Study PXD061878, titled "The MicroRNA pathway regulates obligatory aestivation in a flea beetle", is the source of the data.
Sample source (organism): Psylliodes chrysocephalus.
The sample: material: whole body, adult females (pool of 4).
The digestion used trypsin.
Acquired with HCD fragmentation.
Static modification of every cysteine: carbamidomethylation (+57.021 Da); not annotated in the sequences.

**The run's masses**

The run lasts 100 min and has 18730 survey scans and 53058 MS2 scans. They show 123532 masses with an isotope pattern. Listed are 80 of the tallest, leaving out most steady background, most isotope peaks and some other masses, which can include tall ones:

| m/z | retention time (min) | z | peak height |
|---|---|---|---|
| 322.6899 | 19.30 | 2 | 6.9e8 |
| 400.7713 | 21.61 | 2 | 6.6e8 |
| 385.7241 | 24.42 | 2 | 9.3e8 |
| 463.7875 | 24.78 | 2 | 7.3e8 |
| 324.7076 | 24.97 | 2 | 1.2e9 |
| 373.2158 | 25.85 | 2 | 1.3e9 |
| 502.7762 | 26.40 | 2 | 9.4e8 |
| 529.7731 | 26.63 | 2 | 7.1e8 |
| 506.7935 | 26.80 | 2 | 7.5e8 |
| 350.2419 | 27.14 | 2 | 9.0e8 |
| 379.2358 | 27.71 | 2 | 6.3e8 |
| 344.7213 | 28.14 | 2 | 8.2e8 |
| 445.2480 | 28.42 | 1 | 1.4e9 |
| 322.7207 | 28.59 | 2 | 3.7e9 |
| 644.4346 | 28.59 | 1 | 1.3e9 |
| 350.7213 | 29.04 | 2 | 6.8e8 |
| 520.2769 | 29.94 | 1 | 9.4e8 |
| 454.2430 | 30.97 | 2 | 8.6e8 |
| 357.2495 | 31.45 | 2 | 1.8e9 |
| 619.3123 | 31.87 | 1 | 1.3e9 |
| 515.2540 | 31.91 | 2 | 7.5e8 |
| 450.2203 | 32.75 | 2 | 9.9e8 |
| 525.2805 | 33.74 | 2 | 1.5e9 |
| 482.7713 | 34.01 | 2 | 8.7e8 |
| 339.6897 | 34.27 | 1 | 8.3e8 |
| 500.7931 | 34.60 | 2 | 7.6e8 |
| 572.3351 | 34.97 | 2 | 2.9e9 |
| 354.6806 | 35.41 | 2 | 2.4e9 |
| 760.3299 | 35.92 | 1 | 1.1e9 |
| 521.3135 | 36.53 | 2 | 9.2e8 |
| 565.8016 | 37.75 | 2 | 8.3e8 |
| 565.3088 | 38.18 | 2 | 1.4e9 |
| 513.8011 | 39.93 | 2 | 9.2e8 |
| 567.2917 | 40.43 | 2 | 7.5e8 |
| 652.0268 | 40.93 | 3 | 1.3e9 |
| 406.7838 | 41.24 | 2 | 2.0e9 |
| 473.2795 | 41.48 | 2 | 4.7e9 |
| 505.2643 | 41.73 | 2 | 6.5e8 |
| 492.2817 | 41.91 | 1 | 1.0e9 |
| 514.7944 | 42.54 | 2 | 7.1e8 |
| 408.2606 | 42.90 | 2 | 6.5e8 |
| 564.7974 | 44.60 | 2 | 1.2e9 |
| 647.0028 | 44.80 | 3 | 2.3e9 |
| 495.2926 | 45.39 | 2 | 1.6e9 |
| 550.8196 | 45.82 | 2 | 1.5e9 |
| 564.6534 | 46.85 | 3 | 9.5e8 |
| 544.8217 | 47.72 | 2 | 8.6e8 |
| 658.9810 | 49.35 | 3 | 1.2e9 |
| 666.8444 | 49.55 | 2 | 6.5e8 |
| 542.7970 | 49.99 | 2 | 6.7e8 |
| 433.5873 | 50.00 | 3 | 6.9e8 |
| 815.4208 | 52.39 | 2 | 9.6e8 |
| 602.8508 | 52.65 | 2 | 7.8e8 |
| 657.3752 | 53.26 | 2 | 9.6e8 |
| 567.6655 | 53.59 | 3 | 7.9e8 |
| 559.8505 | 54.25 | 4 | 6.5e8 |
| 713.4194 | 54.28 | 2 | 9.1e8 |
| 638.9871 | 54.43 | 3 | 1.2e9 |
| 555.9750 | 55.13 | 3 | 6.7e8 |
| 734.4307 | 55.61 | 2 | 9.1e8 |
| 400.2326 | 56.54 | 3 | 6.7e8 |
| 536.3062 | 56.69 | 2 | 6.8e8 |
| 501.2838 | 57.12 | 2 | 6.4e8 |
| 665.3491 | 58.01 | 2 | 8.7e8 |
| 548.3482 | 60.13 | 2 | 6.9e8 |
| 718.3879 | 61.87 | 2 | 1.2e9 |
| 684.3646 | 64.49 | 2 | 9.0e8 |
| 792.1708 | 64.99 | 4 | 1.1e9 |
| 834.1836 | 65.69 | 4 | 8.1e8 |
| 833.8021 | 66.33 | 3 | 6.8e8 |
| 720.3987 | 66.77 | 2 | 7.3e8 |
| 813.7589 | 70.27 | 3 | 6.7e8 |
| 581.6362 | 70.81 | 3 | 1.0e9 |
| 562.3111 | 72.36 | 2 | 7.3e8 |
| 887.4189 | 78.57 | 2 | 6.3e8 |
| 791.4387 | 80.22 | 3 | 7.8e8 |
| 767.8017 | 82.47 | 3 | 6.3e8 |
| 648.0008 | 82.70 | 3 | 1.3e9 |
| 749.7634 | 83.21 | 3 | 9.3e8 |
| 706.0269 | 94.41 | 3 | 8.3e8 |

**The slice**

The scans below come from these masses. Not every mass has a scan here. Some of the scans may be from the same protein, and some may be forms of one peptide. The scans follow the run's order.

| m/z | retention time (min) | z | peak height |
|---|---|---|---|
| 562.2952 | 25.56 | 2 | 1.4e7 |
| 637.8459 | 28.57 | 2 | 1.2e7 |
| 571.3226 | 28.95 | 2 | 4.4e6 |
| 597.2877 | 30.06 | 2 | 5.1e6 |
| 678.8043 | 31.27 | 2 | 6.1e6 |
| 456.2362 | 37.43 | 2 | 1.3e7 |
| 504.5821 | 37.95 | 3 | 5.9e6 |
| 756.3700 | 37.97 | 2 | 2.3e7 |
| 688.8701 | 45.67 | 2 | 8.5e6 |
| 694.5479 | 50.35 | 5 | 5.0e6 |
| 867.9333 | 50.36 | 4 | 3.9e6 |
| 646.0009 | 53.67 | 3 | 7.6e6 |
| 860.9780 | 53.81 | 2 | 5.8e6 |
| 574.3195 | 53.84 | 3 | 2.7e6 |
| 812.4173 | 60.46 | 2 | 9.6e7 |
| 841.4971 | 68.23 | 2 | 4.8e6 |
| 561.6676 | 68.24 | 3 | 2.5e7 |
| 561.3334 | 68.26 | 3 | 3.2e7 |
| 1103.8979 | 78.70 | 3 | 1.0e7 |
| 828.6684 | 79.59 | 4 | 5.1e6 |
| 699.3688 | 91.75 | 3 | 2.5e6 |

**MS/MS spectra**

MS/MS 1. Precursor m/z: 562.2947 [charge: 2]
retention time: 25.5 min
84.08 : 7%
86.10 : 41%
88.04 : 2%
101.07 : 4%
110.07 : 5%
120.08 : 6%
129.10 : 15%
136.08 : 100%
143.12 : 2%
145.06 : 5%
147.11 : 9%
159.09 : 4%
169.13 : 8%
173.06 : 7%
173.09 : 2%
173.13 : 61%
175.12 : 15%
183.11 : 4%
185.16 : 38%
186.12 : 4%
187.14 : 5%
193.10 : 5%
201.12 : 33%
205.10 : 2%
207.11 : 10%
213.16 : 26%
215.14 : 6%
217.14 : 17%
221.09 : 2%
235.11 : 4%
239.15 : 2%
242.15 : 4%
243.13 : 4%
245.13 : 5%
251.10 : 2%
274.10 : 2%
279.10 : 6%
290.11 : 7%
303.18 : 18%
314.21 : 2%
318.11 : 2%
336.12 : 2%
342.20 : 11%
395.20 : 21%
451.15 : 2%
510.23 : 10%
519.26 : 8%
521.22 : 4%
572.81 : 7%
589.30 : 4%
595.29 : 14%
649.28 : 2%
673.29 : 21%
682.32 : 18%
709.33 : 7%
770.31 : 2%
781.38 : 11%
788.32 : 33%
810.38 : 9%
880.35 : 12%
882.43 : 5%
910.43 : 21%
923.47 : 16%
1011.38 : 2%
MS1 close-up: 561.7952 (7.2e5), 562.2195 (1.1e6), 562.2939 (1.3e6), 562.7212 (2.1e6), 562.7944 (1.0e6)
Peptide call: VLEVYTDQR selected as M+1, very high
Explained peaks: 136.08: Imm-Y, 86.10: Imm-L/I, 185.16: a2, 213.16: b2, 910.43: y7, 303.18: y2, 682.32: y5, 175.12: y1, 342.20: b3, 781.38: y6, 519.26: y4, 215.14: int. LE-28, 101.07: Imm-Q, 243.13: int. LE, 88.04: Imm-D, 314.21: a3

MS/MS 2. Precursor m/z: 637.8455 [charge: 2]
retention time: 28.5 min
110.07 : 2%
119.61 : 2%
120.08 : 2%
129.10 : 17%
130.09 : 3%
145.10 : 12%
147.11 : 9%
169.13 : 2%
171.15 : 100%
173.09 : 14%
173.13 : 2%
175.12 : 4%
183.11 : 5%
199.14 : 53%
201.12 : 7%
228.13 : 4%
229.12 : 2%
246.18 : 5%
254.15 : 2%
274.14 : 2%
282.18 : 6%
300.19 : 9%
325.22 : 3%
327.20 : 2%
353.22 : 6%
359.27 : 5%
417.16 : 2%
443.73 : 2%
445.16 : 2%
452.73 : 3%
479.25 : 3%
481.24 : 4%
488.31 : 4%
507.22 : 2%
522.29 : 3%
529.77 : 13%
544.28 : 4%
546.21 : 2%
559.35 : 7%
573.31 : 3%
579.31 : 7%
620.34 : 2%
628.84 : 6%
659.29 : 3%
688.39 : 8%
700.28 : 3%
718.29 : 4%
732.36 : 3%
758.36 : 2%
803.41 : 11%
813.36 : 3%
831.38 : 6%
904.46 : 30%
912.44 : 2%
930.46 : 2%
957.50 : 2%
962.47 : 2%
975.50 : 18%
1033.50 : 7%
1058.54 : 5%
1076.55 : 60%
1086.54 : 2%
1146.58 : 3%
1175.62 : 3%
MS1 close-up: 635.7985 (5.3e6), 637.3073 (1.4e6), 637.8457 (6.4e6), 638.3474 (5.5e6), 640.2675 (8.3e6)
Peptide call: VVTATDEAELVK, very high
Explained peaks: 171.15: a2, 1076.55: y10, 199.14: b2, 904.46: y8, 975.50: y9, 129.10: y1-18, 173.09: int. TA, 529.77: y10-18(2+), 145.10: int. TA-28, 803.41: y7, 300.19: b3, 147.11: y1, 688.39: y6, 201.12: int. VT, 579.31: y11-18(2+), 559.35: y5, 282.18: b3-18, 628.84: p-18(2+), 353.22: b4-18, 359.27: y3, 183.11: int. VT-18, 246.18: y2, 1058.54: y10-18, 488.31: y4, 1175.62: y11, 452.73: y8(2+), 479.25: y9-18(2+), 130.09: y1-17, 274.14: int. TAT, 173.13: int. VT-28, 957.50: y9-18, 417.16: int. ATDE, 443.73: y8-18(2+)

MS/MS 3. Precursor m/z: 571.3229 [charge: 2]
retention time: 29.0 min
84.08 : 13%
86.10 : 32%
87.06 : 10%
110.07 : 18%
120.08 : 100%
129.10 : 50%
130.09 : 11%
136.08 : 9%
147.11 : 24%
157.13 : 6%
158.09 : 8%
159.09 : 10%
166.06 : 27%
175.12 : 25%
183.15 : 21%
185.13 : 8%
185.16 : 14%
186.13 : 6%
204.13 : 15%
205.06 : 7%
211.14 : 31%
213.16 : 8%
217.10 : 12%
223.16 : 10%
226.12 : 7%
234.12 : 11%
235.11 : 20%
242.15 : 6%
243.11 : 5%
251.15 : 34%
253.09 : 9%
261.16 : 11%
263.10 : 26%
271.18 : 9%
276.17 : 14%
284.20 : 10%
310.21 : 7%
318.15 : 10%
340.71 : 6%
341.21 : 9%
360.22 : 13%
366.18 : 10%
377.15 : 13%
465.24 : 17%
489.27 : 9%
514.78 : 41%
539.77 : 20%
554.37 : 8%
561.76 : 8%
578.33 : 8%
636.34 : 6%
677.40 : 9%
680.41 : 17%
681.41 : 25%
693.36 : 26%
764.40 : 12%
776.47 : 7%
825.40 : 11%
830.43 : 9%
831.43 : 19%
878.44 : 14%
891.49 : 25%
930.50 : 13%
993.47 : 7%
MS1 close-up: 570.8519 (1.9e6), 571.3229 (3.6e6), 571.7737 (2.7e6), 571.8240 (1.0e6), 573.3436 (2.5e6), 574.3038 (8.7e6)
Peptide call: IHDVVLGFNK, very high
Explained peaks: 120.08: Imm-F, 129.10: y1-18, 514.78: y9(2+), 251.15: b2, 86.10: Imm-L/I, 891.49: y8, 147.11: y1, 110.07: Imm-H, 465.24: b4, 84.08: Imm-K-17, 130.09: y1-17, 261.16: y2, 223.16: a2, 366.18: b3, 87.06: Imm-N, 677.40: b6, 489.27: b9-18(2+), 578.33: y5, 776.47: y7
Another precursor seems to contribute: FDNAGFEGVGK, 2+, precursor 570.77. Ions: 204.13: y2, 263.10: b2, 360.22: y4, 377.15: b3, 636.34: y6, 693.36: y7, 764.40: y8, 878.44: y9, 993.47: y10

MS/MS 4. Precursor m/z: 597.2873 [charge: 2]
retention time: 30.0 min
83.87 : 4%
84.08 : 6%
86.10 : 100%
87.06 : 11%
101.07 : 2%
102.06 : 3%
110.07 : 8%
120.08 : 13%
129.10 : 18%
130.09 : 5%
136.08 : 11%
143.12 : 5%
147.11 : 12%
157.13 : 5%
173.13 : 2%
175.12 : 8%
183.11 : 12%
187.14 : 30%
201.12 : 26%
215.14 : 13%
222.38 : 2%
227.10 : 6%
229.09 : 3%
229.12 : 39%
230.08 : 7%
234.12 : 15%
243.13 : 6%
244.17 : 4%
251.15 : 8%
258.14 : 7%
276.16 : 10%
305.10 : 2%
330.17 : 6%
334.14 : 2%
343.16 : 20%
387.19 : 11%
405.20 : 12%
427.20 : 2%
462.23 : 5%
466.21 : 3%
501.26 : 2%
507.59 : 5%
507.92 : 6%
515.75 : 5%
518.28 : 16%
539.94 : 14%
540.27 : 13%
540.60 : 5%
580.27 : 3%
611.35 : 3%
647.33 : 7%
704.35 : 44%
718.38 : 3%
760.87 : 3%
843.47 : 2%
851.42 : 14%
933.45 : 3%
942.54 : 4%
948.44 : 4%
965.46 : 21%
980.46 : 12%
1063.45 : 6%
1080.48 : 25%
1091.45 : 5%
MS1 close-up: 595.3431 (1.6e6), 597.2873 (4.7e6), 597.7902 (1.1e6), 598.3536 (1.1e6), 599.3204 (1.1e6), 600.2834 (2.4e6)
Peptide call: IDNFGEIEEK, very high
Explained peaks: 86.10: Imm-L/I, 704.35: y6, 229.12: b2, 201.12: a2, 1080.48: y9, 965.46: y8, 343.16: b3, 129.10: y1-18, 518.28: y4, 851.42: y7, 120.08: Imm-F, 215.14: int. EI-28, 147.11: y1, 405.20: y3, 87.06: Imm-N, 387.19: y3-18, 276.16: y2, 258.14: y2-18, 230.08: int. DN, 647.33: y5, 243.13: int. EI, 1063.45: y9-17, 84.08: Imm-K-17, 130.09: y1-17, 948.44: y8-17, 102.06: Imm-E, 334.14: int. FGE

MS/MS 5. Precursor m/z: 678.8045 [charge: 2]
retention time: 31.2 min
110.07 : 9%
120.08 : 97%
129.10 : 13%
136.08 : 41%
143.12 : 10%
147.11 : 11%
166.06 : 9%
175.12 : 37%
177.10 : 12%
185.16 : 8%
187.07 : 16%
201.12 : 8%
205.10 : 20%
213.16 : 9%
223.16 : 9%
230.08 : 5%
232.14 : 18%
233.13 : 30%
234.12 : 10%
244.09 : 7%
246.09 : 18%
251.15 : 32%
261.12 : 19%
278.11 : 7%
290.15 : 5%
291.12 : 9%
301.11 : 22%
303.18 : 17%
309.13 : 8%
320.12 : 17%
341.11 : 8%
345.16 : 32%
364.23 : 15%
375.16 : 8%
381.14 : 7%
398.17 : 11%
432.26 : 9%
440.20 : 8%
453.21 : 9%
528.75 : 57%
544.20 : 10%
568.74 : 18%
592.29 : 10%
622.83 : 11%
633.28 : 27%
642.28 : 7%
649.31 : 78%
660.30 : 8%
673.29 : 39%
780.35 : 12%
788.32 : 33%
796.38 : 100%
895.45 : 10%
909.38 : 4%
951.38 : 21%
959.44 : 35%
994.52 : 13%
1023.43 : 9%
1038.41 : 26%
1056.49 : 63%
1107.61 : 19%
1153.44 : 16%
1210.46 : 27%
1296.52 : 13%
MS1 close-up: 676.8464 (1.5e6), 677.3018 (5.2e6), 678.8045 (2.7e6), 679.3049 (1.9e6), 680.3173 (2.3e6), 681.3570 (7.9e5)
Peptide call: ADNPYFGCTVGR, very high
Explained peaks: 796.38: y7, 120.08: Imm-F, 649.31: y6, 1056.49: y9, 528.75: y9(2+), 136.08: Imm-Y, 175.12: y1, 959.44: y8, 233.13: int. PY-28, 301.11: b3, 261.12: int. PY, 232.14: y2, 187.07: b2, 398.17: b4, 544.20: b5-17, 592.29: y5, 432.26: y4, 375.16: int. NPY, 201.12: int. TV, 381.14: b4-17, 230.08: int. DN
Another precursor seems to contribute: FGDSYDGYYDR, 2+, precursor 679.27. Ions: 205.10: b2, 290.15: y2, 320.12: b3, 453.21: y3, 673.29: y5, 788.32: y6, 951.38: y7, 1038.41: y8, 1153.44: y9, 1210.46: y10

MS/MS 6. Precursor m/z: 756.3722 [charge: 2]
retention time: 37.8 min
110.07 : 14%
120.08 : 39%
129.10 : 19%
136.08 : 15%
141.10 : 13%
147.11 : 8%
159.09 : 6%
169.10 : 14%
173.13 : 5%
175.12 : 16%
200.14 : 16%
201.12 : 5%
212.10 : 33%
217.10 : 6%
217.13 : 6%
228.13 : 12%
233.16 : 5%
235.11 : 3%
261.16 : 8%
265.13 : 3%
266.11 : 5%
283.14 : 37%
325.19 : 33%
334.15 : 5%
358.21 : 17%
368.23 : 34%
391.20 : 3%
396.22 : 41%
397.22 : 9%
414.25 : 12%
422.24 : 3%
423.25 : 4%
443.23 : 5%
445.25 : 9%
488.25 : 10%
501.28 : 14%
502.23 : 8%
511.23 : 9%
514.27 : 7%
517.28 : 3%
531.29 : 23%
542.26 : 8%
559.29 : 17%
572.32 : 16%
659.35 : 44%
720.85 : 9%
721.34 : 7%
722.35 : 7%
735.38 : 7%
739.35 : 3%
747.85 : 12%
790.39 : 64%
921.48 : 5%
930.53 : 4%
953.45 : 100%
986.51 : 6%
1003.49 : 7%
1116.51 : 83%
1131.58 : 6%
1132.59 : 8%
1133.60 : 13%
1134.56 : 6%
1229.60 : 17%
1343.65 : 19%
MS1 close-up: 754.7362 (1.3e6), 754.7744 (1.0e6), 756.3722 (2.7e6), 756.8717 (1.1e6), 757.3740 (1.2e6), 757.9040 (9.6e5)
Peptide call: APNLYYMSASPAAR, very high
Explained peaks: 953.45: y9, 1116.51: y10, 790.39: y8, 659.35: y7, 396.22: b4, 283.14: b3, 368.23: a4, 325.19: int. PNL, 212.10: int. PN, 531.29: a5, 1343.65: y12, 1229.60: y11, 559.29: b5, 572.32: y6, 200.14: int. NL-28, 175.12: y1, 136.08: Imm-Y, 501.28: y5, 169.10: b2, 141.10: a2, 228.13: int. NL, 747.85: p-17(2+), 414.25: y4, 488.25: int. PNLY, 397.22: y4-17, 720.85: y13(2+), 542.26: b5-17, 722.35: b6, 266.11: b3-17, 391.20: int. NLY, 265.13: b3-18

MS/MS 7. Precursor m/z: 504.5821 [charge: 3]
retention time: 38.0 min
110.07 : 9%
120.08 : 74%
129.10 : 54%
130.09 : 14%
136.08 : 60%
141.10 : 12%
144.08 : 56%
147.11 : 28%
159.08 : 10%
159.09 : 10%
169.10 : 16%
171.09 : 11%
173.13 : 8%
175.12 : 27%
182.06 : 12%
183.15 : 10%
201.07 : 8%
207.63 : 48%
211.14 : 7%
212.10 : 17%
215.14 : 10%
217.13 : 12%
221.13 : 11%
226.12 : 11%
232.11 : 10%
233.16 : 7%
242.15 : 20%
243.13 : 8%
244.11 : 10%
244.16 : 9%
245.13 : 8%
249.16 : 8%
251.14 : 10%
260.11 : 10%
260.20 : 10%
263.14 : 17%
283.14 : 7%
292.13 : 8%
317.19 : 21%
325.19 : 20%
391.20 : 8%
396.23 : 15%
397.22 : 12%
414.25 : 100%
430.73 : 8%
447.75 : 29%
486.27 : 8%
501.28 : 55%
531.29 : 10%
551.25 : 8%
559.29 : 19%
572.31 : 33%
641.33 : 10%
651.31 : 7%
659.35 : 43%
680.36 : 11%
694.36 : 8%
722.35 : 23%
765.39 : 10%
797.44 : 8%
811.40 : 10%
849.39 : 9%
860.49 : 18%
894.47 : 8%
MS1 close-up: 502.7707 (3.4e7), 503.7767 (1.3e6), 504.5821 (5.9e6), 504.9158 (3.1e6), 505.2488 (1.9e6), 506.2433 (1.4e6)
The same neutral mass as scan 6, in a different charge state and at about the same time. The peaks in common include that scan's b4, b5, b6, y1, y4, y5, y6 and y7.
Peptide call: APNLYYMSASPAAR, very high
Explained peaks: 414.25: y4, 136.08: Imm-Y, 501.28: y5, 207.63: y4(2+), 659.35: y7, 572.31: y6, 175.12: y1, 722.35: b6, 317.19: y3, 325.19: int. PNL, 559.29: b5, 212.10: int. PN, 169.10: b2, 396.23: b4, 141.10: a2, 397.22: y4-17, 641.33: y7-18, 251.14: y5(2+), 159.08: int. SA, 531.29: a5, 391.20: int. NLY, 283.14: b3, 651.31: int. PNLYY

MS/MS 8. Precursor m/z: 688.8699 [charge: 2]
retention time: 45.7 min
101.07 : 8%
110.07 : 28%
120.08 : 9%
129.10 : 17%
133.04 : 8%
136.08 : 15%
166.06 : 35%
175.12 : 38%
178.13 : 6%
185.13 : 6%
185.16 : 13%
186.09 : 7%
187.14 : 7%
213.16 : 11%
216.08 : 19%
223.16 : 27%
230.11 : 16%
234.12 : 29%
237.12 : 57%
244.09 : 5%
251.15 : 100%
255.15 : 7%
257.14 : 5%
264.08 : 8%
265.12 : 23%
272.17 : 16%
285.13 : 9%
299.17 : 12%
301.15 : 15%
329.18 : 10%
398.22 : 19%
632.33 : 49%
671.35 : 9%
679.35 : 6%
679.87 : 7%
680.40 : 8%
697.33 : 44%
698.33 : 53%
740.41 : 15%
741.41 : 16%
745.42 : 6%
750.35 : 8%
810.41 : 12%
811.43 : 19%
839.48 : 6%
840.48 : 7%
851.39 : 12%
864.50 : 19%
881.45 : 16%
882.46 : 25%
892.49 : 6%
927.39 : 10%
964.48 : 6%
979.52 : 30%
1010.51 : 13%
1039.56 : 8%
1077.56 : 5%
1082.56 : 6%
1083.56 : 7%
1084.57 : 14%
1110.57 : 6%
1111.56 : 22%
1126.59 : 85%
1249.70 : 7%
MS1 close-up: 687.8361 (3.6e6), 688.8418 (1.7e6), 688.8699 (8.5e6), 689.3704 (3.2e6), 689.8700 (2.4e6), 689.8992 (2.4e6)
Peptide call: LHFDSNILYVR, very high
Explained peaks: 251.15: b2, 1126.59: y9, 632.33: y10(2+), 175.12: y1, 979.52: y8, 110.07: Imm-H, 223.16: a2, 864.50: y7, 398.22: b3, 136.08: Imm-Y, 120.08: Imm-F, 679.87: p-18(2+)
Another precursor seems to contribute: KPLFFGEGTILR, 2+, precursor 689.40. Ions: 745.42: y7, 892.49: y8, 1039.56: y9, 1249.70: y11

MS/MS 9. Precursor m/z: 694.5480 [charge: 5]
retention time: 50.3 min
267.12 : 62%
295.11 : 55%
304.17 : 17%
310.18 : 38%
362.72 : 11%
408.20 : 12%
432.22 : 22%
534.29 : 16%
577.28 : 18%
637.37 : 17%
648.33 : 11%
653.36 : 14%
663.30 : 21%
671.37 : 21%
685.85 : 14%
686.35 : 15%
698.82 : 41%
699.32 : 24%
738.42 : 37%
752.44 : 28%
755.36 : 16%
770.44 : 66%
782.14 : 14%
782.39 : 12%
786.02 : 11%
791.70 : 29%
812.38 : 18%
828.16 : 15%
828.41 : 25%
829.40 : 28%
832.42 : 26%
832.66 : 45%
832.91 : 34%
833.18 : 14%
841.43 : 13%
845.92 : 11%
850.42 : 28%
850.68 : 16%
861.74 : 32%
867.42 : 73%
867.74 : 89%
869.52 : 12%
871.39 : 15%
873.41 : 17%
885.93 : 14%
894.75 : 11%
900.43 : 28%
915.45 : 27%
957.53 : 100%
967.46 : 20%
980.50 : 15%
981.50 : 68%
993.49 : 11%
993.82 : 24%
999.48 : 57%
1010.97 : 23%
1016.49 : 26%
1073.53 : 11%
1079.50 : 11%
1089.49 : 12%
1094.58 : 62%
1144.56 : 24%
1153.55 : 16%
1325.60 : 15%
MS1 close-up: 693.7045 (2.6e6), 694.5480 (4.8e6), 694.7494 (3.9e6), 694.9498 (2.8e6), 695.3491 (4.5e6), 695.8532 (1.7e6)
Peptide call: AATTKPTVVNLTNHSYFNLAGDHTSFEEIYK, very high
Explained peaks: 867.42: y22(3+), 770.44: b8, 999.48: y26(3+), 698.82: y12(2+), 310.18: y2, 791.70: y20(3+), 900.43: y23(3+), 752.44: b8-18, 829.40: y21(3+), 915.45: y7, 1016.49: y8, 828.41: y6, 1010.97: y17(2+), 663.30: y11(2+), 671.37: b7, 967.46: y16(2+), 577.28: y9(2+), 812.38: y14(2+), 1153.55: y9, 534.29: y4-18, 755.36: y13(2+), 980.50: b18(2+), 1325.60: y11, 653.36: b7-18, 885.93: y15(2+), 841.43: b16-17(2+), 869.52: b9, 1079.50: y18(2+)

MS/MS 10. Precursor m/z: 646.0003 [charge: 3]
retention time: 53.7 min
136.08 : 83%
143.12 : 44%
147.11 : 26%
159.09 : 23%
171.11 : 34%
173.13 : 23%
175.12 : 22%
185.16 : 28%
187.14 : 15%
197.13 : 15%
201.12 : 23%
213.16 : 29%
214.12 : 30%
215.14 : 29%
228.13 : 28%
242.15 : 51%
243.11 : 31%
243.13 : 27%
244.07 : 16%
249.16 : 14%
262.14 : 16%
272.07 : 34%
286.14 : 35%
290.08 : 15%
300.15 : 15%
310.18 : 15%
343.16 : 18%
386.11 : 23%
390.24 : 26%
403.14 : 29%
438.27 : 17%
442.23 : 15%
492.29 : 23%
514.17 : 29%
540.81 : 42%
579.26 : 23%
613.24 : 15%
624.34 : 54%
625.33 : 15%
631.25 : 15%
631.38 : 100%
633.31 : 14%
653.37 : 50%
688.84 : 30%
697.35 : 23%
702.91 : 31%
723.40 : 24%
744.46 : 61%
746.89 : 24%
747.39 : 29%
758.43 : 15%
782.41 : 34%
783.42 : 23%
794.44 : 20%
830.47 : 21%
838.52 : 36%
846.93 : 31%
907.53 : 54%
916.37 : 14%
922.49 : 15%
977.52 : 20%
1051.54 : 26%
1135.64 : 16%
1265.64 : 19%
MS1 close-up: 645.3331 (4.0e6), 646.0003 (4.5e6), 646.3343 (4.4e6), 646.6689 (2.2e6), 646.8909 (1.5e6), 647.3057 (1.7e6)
Peptide call: ECNQVGLDIYLGAIKDK, very high
Explained peaks: 631.38: y6, 136.08: Imm-Y, 744.46: y7, 907.53: y8, 242.15: int. LGA, 653.37: y12(2+), 286.14: int. GLD, 272.07: b2-18, 702.91: y13(2+), 514.17: b4-18, 403.14: int. CNQ, 147.11: y1, 390.24: y3, 386.11: b3-18, 1135.64: y10, 262.14: y2, 631.25: b5, 613.24: b5-18, 290.08: b2, 758.43: y14-17(2+)

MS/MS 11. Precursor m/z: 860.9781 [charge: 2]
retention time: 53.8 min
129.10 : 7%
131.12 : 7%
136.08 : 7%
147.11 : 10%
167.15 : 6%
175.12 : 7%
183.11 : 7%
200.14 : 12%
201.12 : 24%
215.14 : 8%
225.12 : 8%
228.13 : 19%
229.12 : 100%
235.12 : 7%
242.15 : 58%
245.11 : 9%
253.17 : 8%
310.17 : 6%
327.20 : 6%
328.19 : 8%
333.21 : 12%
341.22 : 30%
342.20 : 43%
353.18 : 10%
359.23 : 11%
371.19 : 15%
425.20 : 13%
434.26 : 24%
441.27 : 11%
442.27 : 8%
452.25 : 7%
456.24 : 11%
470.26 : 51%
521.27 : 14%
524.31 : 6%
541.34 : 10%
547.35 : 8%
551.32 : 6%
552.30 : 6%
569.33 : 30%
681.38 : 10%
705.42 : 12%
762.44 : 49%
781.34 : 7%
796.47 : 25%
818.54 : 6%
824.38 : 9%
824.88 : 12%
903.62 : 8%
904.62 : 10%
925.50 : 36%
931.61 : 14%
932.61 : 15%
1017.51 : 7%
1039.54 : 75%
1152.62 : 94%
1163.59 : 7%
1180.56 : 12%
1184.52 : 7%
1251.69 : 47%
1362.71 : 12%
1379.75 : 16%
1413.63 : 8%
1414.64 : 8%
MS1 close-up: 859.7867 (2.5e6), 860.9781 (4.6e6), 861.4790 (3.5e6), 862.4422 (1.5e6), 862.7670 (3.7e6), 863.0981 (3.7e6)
Peptide call: VEIQVINYGGTITSVK, very high
Explained peaks: 229.12: b2, 1152.62: y11, 1039.54: y10, 242.15: int. IQ, 470.26: b4, 762.44: y8, 1251.69: y12, 342.20: b3, 925.50: y9, 341.22: int. IQV, 569.33: b5, 201.12: a2, 434.26: y4, 228.13: int. QV, 1379.75: y13, 371.19: int. EIQ, 705.42: y7, 200.14: int. QV-28, 333.21: y3, 147.11: y1, 681.38: y13-18(2+), 353.18: int. EIQ-18, 547.35: y5, 215.14: int. TI, 452.25: b4-18, 136.08: Imm-Y, 129.10: y1-18, 327.20: int. VIN, 551.32: b5-18, 552.30: b5-17

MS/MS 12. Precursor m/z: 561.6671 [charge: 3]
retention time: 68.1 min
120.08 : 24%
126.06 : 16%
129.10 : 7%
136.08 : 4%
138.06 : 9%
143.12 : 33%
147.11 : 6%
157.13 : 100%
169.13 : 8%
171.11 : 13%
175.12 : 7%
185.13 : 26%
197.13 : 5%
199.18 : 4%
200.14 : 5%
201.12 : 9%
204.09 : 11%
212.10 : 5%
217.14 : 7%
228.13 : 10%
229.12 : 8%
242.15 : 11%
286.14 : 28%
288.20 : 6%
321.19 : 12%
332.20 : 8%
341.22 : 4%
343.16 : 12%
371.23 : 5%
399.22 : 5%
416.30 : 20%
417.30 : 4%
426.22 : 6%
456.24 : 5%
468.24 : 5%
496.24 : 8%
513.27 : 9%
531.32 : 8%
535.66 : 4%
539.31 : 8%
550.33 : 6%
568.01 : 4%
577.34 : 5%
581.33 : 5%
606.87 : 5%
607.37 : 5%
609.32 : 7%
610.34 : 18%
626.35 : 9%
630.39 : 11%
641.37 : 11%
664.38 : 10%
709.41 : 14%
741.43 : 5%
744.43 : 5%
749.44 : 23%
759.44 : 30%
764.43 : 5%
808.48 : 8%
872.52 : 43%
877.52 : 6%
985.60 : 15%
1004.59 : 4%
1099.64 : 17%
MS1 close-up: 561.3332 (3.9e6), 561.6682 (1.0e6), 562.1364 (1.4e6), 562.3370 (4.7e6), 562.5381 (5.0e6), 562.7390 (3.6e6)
Peptide call: AIGLDLNIIEVDLRK selected as M+1, very high
Explained peaks: 157.13: a2, 872.52: y7, 143.12: int. IG-28, 759.44: y6, 286.14: int. GLD, 185.13: b2, 749.44: y13(2+), 416.30: y3, 1099.64: y9, 985.60: y8, 171.11: int. IG, 343.16: int. DLN, 630.39: y5, 242.15: b3, 664.38: y11(2+), 228.13: int. LN, 201.12: int. LD-28, 531.32: y4, 229.12: int. LD, 129.10: y1-18, 550.33: y9(2+), 147.11: y1, 200.14: y3-17(2+), 399.22: int. IGLD, 456.24: int. LDLN, 741.43: y6-18, 607.37: y10(2+)+i, 606.87: y10(2+), 341.22: int. LNI

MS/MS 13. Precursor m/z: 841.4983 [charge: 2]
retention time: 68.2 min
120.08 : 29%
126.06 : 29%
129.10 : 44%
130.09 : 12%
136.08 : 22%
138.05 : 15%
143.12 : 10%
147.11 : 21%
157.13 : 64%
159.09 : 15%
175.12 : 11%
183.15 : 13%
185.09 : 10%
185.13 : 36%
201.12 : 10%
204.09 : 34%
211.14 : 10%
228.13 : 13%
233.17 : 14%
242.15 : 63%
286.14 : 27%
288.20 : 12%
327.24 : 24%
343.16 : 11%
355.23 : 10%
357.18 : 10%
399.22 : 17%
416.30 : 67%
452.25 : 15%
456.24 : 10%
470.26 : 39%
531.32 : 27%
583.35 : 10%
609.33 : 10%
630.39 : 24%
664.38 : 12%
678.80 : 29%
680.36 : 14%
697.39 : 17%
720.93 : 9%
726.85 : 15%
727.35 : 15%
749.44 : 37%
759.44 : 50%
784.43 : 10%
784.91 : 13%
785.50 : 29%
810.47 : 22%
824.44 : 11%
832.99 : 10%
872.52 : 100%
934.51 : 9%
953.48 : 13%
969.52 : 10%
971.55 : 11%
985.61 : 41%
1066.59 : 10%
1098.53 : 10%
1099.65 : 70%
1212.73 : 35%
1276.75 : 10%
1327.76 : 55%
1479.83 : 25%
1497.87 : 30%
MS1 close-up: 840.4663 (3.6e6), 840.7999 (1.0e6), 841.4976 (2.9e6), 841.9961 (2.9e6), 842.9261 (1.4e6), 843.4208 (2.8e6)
Peptide call: AIGLDLNIIEVDLRK, very high
Explained peaks: 872.52: y7, 1099.65: y9, 416.30: y3, 157.13: a2, 242.15: b3, 1327.76: y11, 759.44: y6, 129.10: y1-18, 985.61: y8, 470.26: b5, 749.44: y13(2+), 185.13: b2, 1212.73: y10, 1497.87: y13, 531.32: y4, 286.14: int. GLD, 630.39: y5, 327.24: a4, 810.47: b8, 147.11: y1, 399.22: int. IGLD, 697.39: b7, 452.25: b5-18, 680.36: b7-17, 228.13: int. LN, 130.09: y1-17, 664.38: y11(2+), 343.16: int. DLN, 832.99: p-17(2+), 355.23: b4, 583.35: b6, 720.93: y12(2+)

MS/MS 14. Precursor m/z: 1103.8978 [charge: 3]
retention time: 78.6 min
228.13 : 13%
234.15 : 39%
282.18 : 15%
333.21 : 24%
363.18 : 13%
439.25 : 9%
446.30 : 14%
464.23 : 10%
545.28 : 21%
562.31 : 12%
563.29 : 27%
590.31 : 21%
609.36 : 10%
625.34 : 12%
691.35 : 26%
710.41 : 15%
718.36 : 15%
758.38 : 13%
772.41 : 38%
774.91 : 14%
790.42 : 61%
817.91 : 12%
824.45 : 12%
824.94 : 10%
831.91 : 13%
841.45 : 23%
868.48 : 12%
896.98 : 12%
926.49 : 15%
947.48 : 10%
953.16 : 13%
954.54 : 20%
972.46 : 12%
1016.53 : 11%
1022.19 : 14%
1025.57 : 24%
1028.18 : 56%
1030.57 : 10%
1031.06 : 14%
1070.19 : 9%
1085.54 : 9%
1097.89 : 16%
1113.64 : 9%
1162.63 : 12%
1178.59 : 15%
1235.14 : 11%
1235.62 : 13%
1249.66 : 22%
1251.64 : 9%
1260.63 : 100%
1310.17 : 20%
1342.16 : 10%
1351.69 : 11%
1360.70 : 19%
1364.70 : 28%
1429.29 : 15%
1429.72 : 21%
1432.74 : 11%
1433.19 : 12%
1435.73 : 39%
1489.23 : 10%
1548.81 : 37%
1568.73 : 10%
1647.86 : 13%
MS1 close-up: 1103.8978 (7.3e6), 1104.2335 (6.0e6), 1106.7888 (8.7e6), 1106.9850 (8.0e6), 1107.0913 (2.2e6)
Peptide call: LNPQHTVPLLDDDGFVLADSHAIMTYLVSK, very high
Explained peaks: 1260.63: y23(2+), 790.42: b7, 1028.18: y28(3+), 1435.73: y13, 234.15: y2, 772.41: b7-18, 1548.81: y14, 1364.70: y12, 563.29: int. PQHTV, 691.35: b6, 1025.57: y9, 333.21: y3, 841.45: y7, 1249.66: y11, 590.31: b5, 954.54: y8, 1310.17: y24(2+), 1360.70: y25(2+), 1097.89: p-18(3+), 718.36: y13(2+), 1178.59: b22(2+), 926.49: y17(2+), 710.41: y6, 774.91: y14(2+), 446.30: y4, 363.18: int. PQH, 228.13: b2, 1647.86: y15, 758.38: b14(2+), 831.91: b15(2+), 1162.63: y10, 625.34: y11(2+), 562.31: a5, 824.45: y15(2+), 1235.14: b23(2+), 1351.69: y25-18(2+), 1489.23: b27(2+), 609.36: y5, 1342.16: b25-18(2+), 464.23: int. PQHT, 1251.64: y23-18(2+), 439.25: int. PLLD, 1113.64: b10

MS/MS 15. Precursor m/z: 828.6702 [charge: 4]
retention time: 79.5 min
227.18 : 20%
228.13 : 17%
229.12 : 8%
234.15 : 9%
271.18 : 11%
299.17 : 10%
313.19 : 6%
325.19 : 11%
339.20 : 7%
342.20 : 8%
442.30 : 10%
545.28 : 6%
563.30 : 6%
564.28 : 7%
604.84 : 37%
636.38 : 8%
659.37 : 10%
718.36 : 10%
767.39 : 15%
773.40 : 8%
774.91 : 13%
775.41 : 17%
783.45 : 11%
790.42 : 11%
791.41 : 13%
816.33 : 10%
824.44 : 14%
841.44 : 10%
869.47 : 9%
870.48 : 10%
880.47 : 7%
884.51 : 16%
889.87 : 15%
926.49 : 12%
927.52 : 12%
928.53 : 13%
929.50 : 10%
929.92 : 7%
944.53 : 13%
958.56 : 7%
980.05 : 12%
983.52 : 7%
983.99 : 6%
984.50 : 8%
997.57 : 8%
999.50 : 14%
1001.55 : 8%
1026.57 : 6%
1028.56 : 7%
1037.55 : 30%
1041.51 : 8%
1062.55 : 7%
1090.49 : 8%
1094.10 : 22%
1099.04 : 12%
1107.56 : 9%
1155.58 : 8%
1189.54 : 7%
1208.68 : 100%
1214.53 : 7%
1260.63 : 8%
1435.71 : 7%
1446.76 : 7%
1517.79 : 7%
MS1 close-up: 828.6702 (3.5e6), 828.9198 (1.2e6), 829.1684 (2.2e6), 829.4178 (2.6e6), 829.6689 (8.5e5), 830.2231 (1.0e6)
Peptide call: LNPQ(deam)HTVPLLDDDGFVLADSHAIMTYLVSK selected as M+1, low; alternatively LN(deam)PQHTVPLLDDDGFVLADSHAIMTYLVSK selected as M+1, low
Explained peaks, taking the likeliest candidate: 775.41: y14(2+)+i, 228.13: b2, 824.44: y15(2+), 774.91: y14(2+), 791.41: b7, 926.49: y17(2+), 1099.04: y20(2+), 325.19: b3, 841.44: y7, 718.36: y13(2+), 234.15: y2, 1001.55: b9, 984.50: b9-17, 1155.58: y21(2+), 773.40: b7-18, 342.20: int. LLD, 1041.51: y19(2+), 1260.63: y23(2+), 564.28: int. PQ(deam)HTV, 983.52: b9-18, 1435.71: y13, 983.99: y18(2+)

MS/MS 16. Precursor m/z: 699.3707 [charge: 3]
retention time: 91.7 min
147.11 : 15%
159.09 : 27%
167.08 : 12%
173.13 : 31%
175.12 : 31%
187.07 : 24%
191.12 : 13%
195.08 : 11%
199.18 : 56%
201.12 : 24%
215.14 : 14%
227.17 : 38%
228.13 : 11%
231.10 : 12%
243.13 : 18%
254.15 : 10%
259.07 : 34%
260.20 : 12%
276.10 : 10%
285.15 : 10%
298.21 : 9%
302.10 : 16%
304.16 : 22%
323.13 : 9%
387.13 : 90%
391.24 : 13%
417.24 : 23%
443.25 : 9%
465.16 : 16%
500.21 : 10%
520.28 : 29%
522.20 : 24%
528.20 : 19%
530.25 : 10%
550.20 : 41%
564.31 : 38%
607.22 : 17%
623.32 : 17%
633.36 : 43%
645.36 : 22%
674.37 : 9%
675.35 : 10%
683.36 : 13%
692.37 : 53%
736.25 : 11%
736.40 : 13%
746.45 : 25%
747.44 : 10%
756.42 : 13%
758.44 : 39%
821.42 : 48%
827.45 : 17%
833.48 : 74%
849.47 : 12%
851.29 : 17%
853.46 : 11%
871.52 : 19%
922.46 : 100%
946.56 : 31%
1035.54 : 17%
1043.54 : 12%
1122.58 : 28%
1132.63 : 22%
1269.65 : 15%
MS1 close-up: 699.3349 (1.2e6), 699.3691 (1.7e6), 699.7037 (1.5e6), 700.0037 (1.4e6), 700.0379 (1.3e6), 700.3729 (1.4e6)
Peptide call: LLASLEEAFSITEQFLER, very high
Explained peaks: 922.46: y7, 199.18: a2, 692.37: y5, 821.42: y6, 564.31: y4, 227.17: b2, 175.12: y1, 1122.58: y9, 417.24: y3, 304.16: y2, 827.45: b8, 1035.54: y8, 1269.65: y10, 756.42: b7, 1043.54: b10-18, 675.35: y5-17, 674.37: y5-18, 298.21: b3

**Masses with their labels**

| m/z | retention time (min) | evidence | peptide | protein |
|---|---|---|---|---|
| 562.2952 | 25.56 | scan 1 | VLEVYTDQR selected as M+1 | Aldose 1-epimerase (A0A9P0CKM4) |
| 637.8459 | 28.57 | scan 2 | VVTATDEAELVK | Eukaryotic translation initiation factor 2 subunit 1 (A0A9P0G7B4) |
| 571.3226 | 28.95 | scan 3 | IHDVVLGFNK | Aldose 1-epimerase (A0A9P0CKM4) |
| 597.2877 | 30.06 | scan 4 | IDNFGEIEEK | Aldose 1-epimerase (A0A9P0CKM4) |
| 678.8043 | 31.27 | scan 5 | ADNPYFGCTVGR | Aldose 1-epimerase (A0A9P0CKM4) |
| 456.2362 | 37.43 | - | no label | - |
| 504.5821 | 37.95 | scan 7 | APNLYYMSASPAAR | Glutathione S-transferase (A0A9P0CEJ0) |
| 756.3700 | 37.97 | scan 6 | APNLYYMSASPAAR | Glutathione S-transferase (A0A9P0CEJ0) |
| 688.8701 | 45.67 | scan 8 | LHFDSNILYVR | Glutathione S-transferase (A0A9P0CEJ0) |
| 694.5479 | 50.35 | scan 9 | AATTKPTVVNLTNHSYFNLAGDHTSFEEIYK | Aldose 1-epimerase (A0A9P0CKM4) |
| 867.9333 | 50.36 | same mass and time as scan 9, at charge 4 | AATTKPTVVNLTNHSYFNLAGDHTSFEEIYK | Aldose 1-epimerase (A0A9P0CKM4) |
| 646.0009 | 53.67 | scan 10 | ECNQVGLDIYLGAIKDK | Glutathione S-transferase (A0A9P0CEJ0) |
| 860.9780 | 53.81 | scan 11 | VEIQVINYGGTITSVK | Aldose 1-epimerase (A0A9P0CKM4) |
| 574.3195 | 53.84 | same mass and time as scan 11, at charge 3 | VEIQVINYGGTITSVK | Aldose 1-epimerase (A0A9P0CKM4) |
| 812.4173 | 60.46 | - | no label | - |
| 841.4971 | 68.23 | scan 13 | AIGLDLNIIEVDLRK | Glutathione S-transferase (A0A9P0CEJ0) |
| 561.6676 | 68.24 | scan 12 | AIGLDLNIIEVDLRK selected as M+1 | Glutathione S-transferase (A0A9P0CEJ0) |
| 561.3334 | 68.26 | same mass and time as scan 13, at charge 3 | AIGLDLNIIEVDLRK | Glutathione S-transferase (A0A9P0CEJ0) |
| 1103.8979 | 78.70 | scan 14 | LNPQHTVPLLDDDGFVLADSHAIMTYLVSK | Glutathione S-transferase (A0A9P0CEJ0) |
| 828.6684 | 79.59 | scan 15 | LNPQ(deam)HTVPLLDDDGFVLADSHAIMTYLVSK selected as M+1 (uncertain) | Glutathione S-transferase (A0A9P0CEJ0) |
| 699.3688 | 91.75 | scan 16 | LLASLEEAFSITEQFLER | Glutathione S-transferase (A0A9P0CEJ0) |

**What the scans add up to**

- Scans 1, 3, 4, 5, 9 and 11: 6 peptides of Aldose 1-epimerase (PSYICH_LOCUS2134, A0A9P0CKM4). These scans cover residues 18-27, 44-59, 67-76, 83-94, 180-210 and 288-296 of its 363 residues.
- Scans 6, 7, 8, 10, 12, 13, 14, 15 and 16: 6 peptides of Glutathione S-transferase (PSYICH_LOCUS3508, A0A9P0CEJ0). These scans cover residues 2-15, 23-37, 48-77, 99-109, 129-146 and 199-215 of its 218 residues.